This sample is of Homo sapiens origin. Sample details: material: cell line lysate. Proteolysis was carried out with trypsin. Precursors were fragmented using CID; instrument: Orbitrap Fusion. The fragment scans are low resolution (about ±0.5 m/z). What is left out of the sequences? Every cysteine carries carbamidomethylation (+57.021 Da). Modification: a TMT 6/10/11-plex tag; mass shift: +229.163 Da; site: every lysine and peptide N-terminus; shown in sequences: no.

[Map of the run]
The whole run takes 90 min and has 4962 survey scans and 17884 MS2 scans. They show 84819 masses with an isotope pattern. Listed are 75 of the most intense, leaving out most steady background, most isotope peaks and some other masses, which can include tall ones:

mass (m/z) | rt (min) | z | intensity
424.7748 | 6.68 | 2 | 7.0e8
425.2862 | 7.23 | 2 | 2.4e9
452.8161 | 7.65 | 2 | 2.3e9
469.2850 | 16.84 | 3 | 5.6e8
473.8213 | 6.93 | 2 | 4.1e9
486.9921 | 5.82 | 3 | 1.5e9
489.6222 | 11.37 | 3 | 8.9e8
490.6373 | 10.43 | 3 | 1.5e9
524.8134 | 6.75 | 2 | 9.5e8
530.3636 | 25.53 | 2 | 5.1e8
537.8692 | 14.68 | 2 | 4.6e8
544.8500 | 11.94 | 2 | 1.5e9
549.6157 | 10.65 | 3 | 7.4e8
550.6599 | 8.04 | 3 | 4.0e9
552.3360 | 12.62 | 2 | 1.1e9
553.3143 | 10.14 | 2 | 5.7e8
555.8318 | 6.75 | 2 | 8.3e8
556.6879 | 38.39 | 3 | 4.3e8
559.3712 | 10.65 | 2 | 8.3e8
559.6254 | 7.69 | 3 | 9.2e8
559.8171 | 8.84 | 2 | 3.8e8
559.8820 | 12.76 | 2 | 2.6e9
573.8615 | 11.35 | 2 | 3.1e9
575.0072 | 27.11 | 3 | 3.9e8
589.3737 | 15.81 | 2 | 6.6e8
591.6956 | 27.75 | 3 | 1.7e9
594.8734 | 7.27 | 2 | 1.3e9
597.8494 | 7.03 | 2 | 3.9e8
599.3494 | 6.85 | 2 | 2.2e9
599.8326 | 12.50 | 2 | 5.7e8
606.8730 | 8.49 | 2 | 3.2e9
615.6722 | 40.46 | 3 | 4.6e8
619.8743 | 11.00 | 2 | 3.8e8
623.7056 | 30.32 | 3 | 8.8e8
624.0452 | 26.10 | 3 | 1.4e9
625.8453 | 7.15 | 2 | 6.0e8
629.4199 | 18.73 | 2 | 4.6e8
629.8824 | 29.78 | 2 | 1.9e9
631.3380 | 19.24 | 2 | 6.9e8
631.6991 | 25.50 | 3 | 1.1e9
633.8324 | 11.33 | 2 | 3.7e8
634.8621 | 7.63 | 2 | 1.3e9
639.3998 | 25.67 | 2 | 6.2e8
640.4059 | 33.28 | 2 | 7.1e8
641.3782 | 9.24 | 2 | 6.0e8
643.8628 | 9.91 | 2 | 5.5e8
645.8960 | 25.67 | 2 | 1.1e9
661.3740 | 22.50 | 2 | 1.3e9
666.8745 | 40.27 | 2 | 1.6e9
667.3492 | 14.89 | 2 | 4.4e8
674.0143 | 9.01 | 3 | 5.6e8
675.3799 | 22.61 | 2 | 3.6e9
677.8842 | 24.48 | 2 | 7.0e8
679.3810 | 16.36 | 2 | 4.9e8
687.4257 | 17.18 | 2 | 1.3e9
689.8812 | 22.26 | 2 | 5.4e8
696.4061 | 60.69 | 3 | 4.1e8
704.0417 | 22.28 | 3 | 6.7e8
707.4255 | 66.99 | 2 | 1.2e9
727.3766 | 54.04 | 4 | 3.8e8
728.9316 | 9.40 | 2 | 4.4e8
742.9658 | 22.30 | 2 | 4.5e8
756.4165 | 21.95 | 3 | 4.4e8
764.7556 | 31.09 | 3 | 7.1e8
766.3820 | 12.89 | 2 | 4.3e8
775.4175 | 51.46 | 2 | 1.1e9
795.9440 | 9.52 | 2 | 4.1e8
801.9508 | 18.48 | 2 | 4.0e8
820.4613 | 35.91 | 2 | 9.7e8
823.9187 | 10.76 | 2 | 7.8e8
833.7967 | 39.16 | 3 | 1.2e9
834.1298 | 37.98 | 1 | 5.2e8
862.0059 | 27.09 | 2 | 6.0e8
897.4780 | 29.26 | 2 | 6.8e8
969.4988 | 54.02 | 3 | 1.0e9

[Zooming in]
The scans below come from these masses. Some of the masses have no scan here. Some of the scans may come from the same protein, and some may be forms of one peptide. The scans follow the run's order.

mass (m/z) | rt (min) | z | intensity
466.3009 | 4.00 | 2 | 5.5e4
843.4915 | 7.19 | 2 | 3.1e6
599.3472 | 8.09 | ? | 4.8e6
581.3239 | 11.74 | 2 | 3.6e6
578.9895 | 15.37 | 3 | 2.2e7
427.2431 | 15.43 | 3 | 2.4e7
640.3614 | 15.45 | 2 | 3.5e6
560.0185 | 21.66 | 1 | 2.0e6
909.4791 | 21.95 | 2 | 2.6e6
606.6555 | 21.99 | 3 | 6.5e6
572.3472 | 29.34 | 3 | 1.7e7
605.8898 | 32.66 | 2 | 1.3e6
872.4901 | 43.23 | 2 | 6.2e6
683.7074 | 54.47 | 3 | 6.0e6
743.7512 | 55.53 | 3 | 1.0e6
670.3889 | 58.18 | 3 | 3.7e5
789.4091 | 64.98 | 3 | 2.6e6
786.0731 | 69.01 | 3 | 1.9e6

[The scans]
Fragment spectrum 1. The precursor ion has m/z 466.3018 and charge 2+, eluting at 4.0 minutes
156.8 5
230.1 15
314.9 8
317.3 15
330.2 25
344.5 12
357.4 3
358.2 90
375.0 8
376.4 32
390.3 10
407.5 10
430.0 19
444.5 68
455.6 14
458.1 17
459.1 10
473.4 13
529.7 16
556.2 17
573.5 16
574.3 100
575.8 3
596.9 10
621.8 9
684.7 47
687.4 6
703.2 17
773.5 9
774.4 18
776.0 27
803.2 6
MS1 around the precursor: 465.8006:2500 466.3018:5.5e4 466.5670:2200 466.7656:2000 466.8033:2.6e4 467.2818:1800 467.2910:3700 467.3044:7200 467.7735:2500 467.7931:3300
Candidate peptides: unassigned

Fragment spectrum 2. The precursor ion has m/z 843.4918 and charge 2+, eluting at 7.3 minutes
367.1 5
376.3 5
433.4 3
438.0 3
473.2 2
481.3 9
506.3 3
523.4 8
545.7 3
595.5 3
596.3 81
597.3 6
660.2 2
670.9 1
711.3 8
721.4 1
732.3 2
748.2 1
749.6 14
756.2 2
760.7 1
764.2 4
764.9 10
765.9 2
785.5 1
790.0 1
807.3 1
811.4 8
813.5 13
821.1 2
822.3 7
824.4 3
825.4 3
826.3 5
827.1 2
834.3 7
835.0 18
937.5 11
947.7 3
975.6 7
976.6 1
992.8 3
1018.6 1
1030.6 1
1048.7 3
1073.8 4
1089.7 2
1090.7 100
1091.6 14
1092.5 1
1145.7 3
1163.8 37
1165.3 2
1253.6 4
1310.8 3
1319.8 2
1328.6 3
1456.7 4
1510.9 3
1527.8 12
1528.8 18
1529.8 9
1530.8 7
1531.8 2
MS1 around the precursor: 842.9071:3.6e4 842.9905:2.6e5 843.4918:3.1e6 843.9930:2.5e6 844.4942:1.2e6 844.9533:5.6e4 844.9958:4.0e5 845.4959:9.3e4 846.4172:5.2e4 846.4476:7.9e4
Candidate peptides:
#1 HRPELIDYGK: almost certain, 99%
Marked peaks:
* 367.1 = b1
* 376.3 = y1
* 433.4 = y2
* 506.3 = b2-17
* 523.4 = b2
* 596.3 = y3
* 597.3 = y3 isotope
* 711.3 = y4
* 732.3 = b4-17
* 749.6 = b4
* 824.4 = y5
* 937.5 = y6
* 947.7 = a6
* 975.6 = b6
* 976.6 = b6 isotope
* 1048.7 = y7-18
* 1073.8 = b7-17
* 1090.7 = b7
* 1091.6 = b7 isotope
* 1145.7 = y8-18
* 1163.8 = y8
* 1253.6 = b8
* 1310.8 = b9

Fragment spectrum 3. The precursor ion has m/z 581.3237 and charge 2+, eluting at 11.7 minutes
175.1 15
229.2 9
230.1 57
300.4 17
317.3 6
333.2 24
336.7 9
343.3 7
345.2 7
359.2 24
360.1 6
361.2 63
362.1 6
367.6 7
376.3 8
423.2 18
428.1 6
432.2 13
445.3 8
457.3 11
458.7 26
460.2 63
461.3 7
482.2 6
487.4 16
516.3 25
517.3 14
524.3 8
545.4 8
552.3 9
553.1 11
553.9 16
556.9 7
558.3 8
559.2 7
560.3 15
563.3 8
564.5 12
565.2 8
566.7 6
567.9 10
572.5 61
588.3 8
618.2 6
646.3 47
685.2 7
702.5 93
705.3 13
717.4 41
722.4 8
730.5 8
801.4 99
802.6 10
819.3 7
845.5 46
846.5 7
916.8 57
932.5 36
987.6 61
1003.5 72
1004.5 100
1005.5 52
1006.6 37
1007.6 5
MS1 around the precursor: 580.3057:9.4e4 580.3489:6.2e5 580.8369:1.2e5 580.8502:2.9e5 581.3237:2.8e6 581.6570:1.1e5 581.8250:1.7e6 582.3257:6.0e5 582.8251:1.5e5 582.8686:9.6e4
Candidate peptides:
#1 MVWAQAAR: almost certain, 99%
Marked peaks:
* 175.1 = y1
* 229.2 = y2-17
* 317.3 = y3
* 333.2 = a1
* 361.2 = b1
* 362.1 = b1 isotope
* 428.1 = y4-17
* 432.2 = a2
* 445.3 = y4
* 460.2 = b2
* 461.3 = b2 isotope
* 516.3 = y5
* 572.5 = parent-18^2
* 618.2 = a3
* 646.3 = b3
* 702.5 = y6
* 717.4 = b4
* 801.4 = y7
* 845.5 = b5
* 846.5 = b5 isotope
* 987.6 = b7

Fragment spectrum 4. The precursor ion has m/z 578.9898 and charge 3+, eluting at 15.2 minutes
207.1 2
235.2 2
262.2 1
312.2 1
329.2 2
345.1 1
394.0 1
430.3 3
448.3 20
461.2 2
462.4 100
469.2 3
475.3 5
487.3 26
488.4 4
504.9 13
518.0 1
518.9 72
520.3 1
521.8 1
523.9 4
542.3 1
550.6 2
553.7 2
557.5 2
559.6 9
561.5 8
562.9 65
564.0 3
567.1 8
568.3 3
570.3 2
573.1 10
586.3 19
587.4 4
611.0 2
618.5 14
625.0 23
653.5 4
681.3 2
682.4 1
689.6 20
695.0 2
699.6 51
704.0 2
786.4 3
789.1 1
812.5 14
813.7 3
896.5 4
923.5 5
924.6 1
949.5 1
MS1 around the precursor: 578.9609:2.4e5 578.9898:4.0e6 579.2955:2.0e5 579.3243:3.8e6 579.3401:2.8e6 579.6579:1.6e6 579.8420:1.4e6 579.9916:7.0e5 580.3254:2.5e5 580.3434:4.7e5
Candidate peptides:
#1 QMEAPHIIVGTPGR: almost certain, 99%
Marked peaks:
* 329.2 = y3
* 430.3 = y4
* 462.4 = b6^2
* 469.2 = y5-18
* 475.3 = y9^2
* 487.3 = y5
* 488.4 = y5 isotope
* 518.9 = b7^2
* 523.9 = y10^2
* 559.6 = y11^2
* 573.1 = parent-18^3
* 586.3 = y6
* 587.4 = y6 isotope
* 625.0 = b9^2
* 653.5 = b10^2
* 689.6 = y13^2
* 695.0 = b11-18^2
* 699.6 = y7
* 786.4 = b5
* 812.5 = y8
* 813.7 = y8 isotope
* 923.5 = b6
* 924.6 = b6 isotope

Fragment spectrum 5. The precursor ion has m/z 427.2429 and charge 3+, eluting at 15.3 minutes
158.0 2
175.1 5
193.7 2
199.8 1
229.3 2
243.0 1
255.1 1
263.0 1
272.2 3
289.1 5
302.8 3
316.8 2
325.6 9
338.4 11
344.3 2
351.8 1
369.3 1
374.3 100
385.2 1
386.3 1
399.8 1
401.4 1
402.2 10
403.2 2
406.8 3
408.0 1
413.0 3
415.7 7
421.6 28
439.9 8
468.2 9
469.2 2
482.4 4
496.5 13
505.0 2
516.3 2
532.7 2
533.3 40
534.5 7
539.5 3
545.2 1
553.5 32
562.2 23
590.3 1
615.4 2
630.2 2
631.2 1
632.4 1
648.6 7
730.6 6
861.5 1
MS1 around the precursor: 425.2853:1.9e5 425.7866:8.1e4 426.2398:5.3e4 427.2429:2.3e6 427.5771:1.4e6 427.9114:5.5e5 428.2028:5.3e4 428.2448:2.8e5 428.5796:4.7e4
Candidate peptides:
#1 RVFDMLNR: almost certain, 99%
Marked peaks:
* 175.1 = y1
* 193.7 = b1^2
* 272.2 = y2-17
* 289.1 = y2
* 316.8 = b3^2
* 374.3 = b4^2
* 402.2 = y3
* 403.2 = y3 isotope
* 421.6 = parent-18^3
* 439.9 = b5^2
* 468.2 = b2-17
* 469.2 = b2-17 isotope
* 496.5 = b6^2
* 533.3 = y4
* 534.5 = y4 isotope
* 553.5 = b7^2
* 615.4 = b3-17

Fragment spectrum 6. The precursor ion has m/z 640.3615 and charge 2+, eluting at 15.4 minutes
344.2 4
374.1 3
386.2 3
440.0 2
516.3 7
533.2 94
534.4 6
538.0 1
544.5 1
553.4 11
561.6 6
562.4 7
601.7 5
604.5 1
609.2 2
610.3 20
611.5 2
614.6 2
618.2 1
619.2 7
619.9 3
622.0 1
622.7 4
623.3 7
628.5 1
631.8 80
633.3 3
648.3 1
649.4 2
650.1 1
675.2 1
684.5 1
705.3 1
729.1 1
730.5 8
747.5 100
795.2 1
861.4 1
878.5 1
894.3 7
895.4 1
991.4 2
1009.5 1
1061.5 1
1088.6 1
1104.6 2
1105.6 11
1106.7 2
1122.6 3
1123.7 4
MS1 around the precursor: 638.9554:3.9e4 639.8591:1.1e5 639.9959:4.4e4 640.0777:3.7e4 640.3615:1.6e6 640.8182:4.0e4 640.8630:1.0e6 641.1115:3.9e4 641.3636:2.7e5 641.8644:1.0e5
Candidate peptides:
#1 RVFDMLNR: almost certain, 99%
Marked peaks:
* 386.2 = b1
* 516.3 = y4-17
* 533.2 = y4
* 534.4 = y4 isotope
* 553.4 = b7^2
* 631.8 = parent-18^2
* 730.5 = b4-17
* 747.5 = b4
* 894.3 = y7
* 895.4 = y7 isotope
* 1105.6 = b7
* 1106.7 = b7 isotope

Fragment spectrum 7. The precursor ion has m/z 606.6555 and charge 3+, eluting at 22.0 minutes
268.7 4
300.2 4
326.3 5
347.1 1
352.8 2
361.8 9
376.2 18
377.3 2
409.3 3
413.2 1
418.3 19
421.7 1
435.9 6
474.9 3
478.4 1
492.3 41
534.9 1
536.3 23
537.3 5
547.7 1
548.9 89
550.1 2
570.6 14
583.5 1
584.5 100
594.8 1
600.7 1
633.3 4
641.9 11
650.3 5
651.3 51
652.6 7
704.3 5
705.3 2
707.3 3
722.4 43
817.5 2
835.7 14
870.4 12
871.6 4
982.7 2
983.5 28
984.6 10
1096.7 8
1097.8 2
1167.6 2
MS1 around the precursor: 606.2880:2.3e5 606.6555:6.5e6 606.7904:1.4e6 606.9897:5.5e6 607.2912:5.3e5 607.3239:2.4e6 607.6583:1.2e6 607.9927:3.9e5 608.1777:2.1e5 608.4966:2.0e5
Candidate peptides:
#1 AYQDYILADCK: almost certain, 99%
Marked peaks:
* 268.7 = y2^2
* 326.3 = y3^2
* 361.8 = y4^2
* 376.2 = y1
* 377.3 = y1 isotope
* 409.3 = y5-18^2
* 418.3 = y5^2
* 435.9 = b5^2
* 474.9 = y6^2
* 492.3 = b6^2
* 536.3 = y2
* 537.3 = y2 isotope
* 548.9 = b7^2
* 584.5 = b8^2
* 641.9 = b9^2
* 651.3 = y3
* 704.3 = y4-18
* 705.3 = y4-18 isotope
* 707.3 = b4
* 722.4 = y4
* 870.4 = b5
* 983.5 = b6
* 984.6 = b6 isotope
* 1096.7 = b7
* 1097.8 = b7 isotope
* 1167.6 = b8

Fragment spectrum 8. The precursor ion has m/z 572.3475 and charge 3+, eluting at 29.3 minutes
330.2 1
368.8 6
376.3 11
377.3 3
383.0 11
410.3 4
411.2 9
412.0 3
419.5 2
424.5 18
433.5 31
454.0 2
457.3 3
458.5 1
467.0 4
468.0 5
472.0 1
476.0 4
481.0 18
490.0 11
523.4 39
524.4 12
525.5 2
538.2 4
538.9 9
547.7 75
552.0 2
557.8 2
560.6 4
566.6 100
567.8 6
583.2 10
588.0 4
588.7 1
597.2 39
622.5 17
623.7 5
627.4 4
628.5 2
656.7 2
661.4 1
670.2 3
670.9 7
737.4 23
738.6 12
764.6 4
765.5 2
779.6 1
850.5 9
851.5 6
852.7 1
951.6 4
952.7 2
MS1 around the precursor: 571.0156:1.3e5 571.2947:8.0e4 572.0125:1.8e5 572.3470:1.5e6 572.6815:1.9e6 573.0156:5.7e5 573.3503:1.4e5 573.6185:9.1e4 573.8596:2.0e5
Candidate peptides:
#1 QVLGHTLDVFK: almost certain, 99%
Marked peaks:
* 376.3 = y1
* 377.3 = y1 isotope
* 383.0 = b5^2
* 424.5 = b6-18^2
* 433.5 = b6^2
* 457.3 = b2
* 481.0 = b7-18^2
* 490.0 = b7^2
* 523.4 = y2
* 524.4 = y2 isotope
* 547.7 = b8^2
* 566.6 = parent-18^3
* 597.2 = b9^2
* 622.5 = y3
* 627.4 = b4
* 737.4 = y4
* 850.5 = y5
* 851.5 = y5 isotope
* 951.6 = y6
* 952.7 = y6 isotope

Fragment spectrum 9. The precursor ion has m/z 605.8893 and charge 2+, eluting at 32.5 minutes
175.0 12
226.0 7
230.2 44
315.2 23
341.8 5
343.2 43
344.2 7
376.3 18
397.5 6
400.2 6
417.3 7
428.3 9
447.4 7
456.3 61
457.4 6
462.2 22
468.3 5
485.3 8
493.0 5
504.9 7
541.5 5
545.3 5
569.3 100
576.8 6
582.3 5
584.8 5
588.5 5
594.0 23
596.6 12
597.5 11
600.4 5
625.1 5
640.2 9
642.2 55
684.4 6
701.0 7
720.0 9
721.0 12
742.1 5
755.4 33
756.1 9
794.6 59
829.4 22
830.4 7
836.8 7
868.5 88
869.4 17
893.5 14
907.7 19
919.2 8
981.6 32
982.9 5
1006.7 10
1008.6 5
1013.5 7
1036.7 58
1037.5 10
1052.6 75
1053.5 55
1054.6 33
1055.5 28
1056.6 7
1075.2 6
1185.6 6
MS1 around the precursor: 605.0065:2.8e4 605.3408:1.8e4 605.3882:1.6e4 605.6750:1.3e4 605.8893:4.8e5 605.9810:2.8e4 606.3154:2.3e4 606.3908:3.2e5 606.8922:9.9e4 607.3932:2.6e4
Candidate peptides:
#1 LILPQLER: almost certain, 99%
Marked peaks:
* 175.0 = y1
* 315.2 = a1
* 343.2 = b1
* 400.2 = y3-17
* 417.3 = y3
* 428.3 = a2
* 456.3 = b2
* 457.4 = b2 isotope
* 541.5 = a3
* 545.3 = y4
* 569.3 = b3
* 596.6 = parent-18^2
* 642.2 = y5
* 755.4 = y6
* 794.6 = b5
* 868.5 = y7
* 869.4 = y7 isotope
* 907.7 = b6
* 1008.6 = a7
* 1036.7 = b7
* 1037.5 = b7 isotope

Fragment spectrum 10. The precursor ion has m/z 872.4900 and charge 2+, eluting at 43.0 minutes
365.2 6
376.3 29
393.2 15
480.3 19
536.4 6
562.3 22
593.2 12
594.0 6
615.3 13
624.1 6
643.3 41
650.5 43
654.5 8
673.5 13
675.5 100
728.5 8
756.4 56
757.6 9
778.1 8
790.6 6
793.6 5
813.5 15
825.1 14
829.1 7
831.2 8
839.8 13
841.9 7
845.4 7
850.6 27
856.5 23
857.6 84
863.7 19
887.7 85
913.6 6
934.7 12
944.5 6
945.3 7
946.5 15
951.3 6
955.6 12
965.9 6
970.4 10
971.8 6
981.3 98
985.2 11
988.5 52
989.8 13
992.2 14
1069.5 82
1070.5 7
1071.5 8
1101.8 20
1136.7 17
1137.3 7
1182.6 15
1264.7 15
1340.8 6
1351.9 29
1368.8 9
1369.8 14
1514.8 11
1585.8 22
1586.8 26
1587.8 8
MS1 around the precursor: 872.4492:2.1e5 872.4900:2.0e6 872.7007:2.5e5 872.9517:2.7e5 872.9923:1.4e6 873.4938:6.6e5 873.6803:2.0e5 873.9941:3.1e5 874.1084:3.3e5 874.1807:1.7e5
Candidate peptides:
#1 YSYLTPDLWK: almost certain, 99%
Marked peaks:
* 365.2 = a1
* 376.3 = y1
* 393.2 = b1
* 480.3 = b2
* 562.3 = y2
* 615.3 = a3
* 643.3 = b3
* 675.5 = y3
* 728.5 = a4
* 756.4 = b4
* 757.6 = b4 isotope
* 790.6 = y4
* 857.6 = b5
* 863.7 = parent-18^2
* 887.7 = y5
* 988.5 = y6
* 1069.5 = b7
* 1070.5 = b7 isotope
* 1101.8 = y7
* 1182.6 = b8
* 1264.7 = y8
* 1340.8 = a9
* 1351.9 = y9
* 1368.8 = b9

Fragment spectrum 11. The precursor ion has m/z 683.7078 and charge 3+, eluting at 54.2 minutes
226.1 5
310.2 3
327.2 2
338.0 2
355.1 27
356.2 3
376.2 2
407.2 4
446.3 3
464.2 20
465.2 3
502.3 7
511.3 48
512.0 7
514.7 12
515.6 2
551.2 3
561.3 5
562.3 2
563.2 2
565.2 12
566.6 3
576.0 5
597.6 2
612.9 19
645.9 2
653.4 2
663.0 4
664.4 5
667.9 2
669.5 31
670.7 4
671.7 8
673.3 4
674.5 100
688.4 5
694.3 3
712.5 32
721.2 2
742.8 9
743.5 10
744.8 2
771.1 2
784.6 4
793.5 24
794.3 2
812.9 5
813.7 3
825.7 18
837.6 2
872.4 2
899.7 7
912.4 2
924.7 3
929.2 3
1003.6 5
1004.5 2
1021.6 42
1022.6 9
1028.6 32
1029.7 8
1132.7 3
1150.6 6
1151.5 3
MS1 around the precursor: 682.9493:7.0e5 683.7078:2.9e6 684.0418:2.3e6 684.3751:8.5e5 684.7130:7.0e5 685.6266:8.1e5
Candidate peptides:
#1 MSIIPQEPVLFTGTMR: almost certain, 99%
Marked peaks:
* 407.2 = y3
* 446.3 = y4-18
* 464.2 = y4
* 465.2 = y4 isotope
* 511.3 = y9^2
* 514.7 = b7^2
* 561.3 = b3
* 562.3 = b3 isotope
* 565.2 = y5
* 576.0 = y10^2
* 612.9 = b9^2
* 669.5 = b10^2
* 674.5 = b4
* 688.4 = y12^2
* 712.5 = y6
* 742.8 = b11^2
* 784.6 = b12-18^2
* 793.5 = b12^2
* 825.7 = y7
* 899.7 = b6
* 924.7 = y8
* 1003.6 = y9-18
* 1004.5 = y9-18 isotope
* 1021.6 = y9
* 1022.6 = y9 isotope
* 1028.6 = b7
* 1029.7 = b7 isotope
* 1132.7 = y10-18
* 1150.6 = y10
* 1151.5 = y10 isotope

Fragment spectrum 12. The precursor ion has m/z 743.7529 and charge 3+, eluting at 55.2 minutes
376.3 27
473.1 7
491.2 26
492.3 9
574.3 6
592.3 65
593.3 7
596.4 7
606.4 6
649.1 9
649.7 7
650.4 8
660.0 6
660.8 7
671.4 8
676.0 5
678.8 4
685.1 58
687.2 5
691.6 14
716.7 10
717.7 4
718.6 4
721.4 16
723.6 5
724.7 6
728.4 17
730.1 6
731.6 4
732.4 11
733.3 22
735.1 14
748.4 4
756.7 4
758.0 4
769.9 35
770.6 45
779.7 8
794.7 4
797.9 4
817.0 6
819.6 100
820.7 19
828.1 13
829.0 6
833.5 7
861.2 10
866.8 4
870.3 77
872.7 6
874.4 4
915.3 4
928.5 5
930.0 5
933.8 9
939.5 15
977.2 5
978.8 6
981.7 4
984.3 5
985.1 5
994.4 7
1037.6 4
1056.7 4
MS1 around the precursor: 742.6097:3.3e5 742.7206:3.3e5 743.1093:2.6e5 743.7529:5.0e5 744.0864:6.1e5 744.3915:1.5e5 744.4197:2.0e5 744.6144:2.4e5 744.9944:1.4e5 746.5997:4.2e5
Candidate peptides:
#1 PGVISEELQDALGVTDK: almost certain, 99%
Marked peaks:
* 376.3 = y1
* 491.2 = y2
* 492.3 = y2 isotope
* 574.3 = y3-18
* 592.3 = y3
* 593.3 = y3 isotope
* 596.4 = b4
* 649.1 = b10^2
* 685.1 = b11^2
* 691.6 = y4
* 732.4 = b12-18^2
* 748.4 = y5
* 769.9 = b13^2
* 819.6 = b14^2
* 861.2 = y6 or b15-18^2
* 870.3 = b15^2

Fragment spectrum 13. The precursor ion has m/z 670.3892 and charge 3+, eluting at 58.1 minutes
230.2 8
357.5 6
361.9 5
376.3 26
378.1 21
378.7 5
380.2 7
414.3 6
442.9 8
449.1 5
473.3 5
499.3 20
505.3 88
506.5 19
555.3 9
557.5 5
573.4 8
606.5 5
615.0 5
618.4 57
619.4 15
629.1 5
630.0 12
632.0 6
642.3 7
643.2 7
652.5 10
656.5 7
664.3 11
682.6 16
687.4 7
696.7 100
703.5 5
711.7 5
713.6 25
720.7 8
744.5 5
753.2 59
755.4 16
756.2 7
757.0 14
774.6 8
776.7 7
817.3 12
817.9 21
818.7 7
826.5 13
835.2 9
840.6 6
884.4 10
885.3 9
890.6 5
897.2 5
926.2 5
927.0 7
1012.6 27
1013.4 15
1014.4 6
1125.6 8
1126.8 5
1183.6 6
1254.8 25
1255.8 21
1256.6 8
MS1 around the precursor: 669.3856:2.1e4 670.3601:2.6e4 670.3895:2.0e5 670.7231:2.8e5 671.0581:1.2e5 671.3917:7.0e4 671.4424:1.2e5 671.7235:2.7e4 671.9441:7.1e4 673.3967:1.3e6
Candidate peptides:
#1 PMLAAIADIEHIEK: almost certain, 99%
Marked peaks:
* 376.3 = y1
* 442.9 = y5^2
* 499.3 = y6^2
* 505.3 = y2
* 506.5 = y2 isotope
* 618.4 = y3
* 619.4 = y3 isotope
* 642.3 = b4
* 664.3 = parent-18^3
* 687.4 = b11-18^2
* 696.7 = b11^2
* 753.2 = b12^2
* 755.4 = y4
* 776.7 = y12^2
* 817.9 = b13^2
* 826.5 = b6
* 884.4 = y5
* 1012.6 = b8
* 1013.4 = b8 isotope
* 1125.6 = b9
* 1126.8 = b9 isotope
* 1183.6 = y8
* 1254.8 = b10
* 1255.8 = b10 isotope

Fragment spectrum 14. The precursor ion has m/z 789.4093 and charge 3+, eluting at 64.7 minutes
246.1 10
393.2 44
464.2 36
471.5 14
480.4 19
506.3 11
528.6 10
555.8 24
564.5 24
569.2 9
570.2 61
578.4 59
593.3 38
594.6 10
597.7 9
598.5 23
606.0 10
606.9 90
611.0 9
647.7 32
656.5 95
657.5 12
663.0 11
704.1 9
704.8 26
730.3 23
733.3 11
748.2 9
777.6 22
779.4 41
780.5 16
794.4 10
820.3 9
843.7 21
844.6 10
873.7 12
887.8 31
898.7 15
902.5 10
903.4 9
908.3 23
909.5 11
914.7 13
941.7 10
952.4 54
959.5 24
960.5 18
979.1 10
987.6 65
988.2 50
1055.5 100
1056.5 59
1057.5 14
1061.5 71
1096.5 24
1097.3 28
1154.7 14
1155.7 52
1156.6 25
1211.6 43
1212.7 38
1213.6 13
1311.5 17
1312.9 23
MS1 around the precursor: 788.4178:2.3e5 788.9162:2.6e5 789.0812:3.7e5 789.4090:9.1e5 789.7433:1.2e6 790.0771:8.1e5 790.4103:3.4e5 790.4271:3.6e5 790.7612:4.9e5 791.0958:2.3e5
Candidate peptides:
#1 QIVW(+31.99)NGPVGVFEWEAFAR: highly likely, 85%
Marked peaks:
* 246.1 = y2
* 393.2 = y3
* 464.2 = y4
* 593.3 = y5
* 656.5 = b10^2
* 704.8 = y12^2
* 733.3 = y13^2
* 779.4 = y6
* 780.5 = y6 isotope
* 794.4 = b12^2
* 887.8 = b13^2
* 902.5 = b5
* 908.3 = y7
* 909.5 = y7 isotope
* 952.4 = b14^2
* 959.5 = b6
* 960.5 = b6 isotope
* 987.6 = b15^2
* 1055.5 = y8
* 1061.5 = b16^2
* 1096.5 = b17^2
* 1154.7 = y9
* 1155.7 = b8
* 1156.6 = b8 isotope
* 1211.6 = y10

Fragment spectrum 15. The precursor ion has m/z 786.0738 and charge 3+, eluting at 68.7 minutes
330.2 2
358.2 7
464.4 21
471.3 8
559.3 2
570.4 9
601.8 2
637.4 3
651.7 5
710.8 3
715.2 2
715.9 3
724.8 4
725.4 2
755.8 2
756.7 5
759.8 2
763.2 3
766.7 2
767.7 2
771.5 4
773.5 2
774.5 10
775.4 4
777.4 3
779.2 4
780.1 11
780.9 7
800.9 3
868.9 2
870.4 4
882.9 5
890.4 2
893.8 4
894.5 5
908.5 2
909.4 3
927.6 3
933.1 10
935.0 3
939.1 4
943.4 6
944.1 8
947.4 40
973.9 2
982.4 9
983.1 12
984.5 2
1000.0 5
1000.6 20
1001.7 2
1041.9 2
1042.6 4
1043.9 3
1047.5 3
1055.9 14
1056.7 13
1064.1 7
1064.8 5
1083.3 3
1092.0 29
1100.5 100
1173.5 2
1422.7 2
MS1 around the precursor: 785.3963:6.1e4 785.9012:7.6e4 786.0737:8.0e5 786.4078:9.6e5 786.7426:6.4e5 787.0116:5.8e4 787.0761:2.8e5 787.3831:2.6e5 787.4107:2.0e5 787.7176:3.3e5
Candidate peptides: no confident match

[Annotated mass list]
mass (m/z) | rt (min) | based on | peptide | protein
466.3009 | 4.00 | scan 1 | no label | -
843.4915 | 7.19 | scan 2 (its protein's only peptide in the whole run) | HRPELIDYGK | ACTN1 (rests on one peptide)
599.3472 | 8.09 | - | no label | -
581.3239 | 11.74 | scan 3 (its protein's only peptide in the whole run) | MVWAQAAR | SOX9 (or a close relative) (rests on one peptide)
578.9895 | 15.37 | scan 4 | QMEAPHIIVGTPGR | EIF4A1
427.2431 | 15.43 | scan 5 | RVFDMLNR | EIF4A1 (or a close relative)
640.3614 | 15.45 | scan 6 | RVFDMLNR | EIF4A1 (or a close relative)
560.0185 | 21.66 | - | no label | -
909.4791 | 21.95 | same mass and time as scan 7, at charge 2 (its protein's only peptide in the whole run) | AYQDYILADCK | SHCBP1 (rests on one peptide)
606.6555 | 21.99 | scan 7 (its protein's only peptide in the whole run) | AYQDYILADCK | SHCBP1 (rests on one peptide)
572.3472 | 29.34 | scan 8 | QVLGHTLDVFK | TOP3B
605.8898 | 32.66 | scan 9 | LILPQLER | LIG4
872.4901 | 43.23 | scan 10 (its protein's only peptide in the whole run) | YSYLTPDLWK | RPS2 (rests on one peptide)
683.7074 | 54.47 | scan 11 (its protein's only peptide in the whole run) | MSIIPQEPVLFTGTMR | ABCC4 (rests on one peptide)
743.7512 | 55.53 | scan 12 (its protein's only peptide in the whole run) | PGVISEELQDALGVTDK | ZCCHC8 (rests on one peptide)
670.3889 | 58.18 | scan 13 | PMLAAIADIEHIEK | LIG4
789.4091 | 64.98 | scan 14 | QIVW(+31.99)NGPVGVFEWEAFAR | PGK1
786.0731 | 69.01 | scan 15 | no label | -

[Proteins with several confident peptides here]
- Scans 4, 5 and 6: 2 peptides of Eukaryotic initiation factor 4A-I (EIF4A1, P60842). These scans cover residues 148-168 of its 406 residues. 1 of the peptides could also come from a close relative.
- Scans 9 and 13: 2 peptides of DNA ligase 4 (LIG4, P49917). These scans cover residues 70-77 and 248-261 of its 911 residues.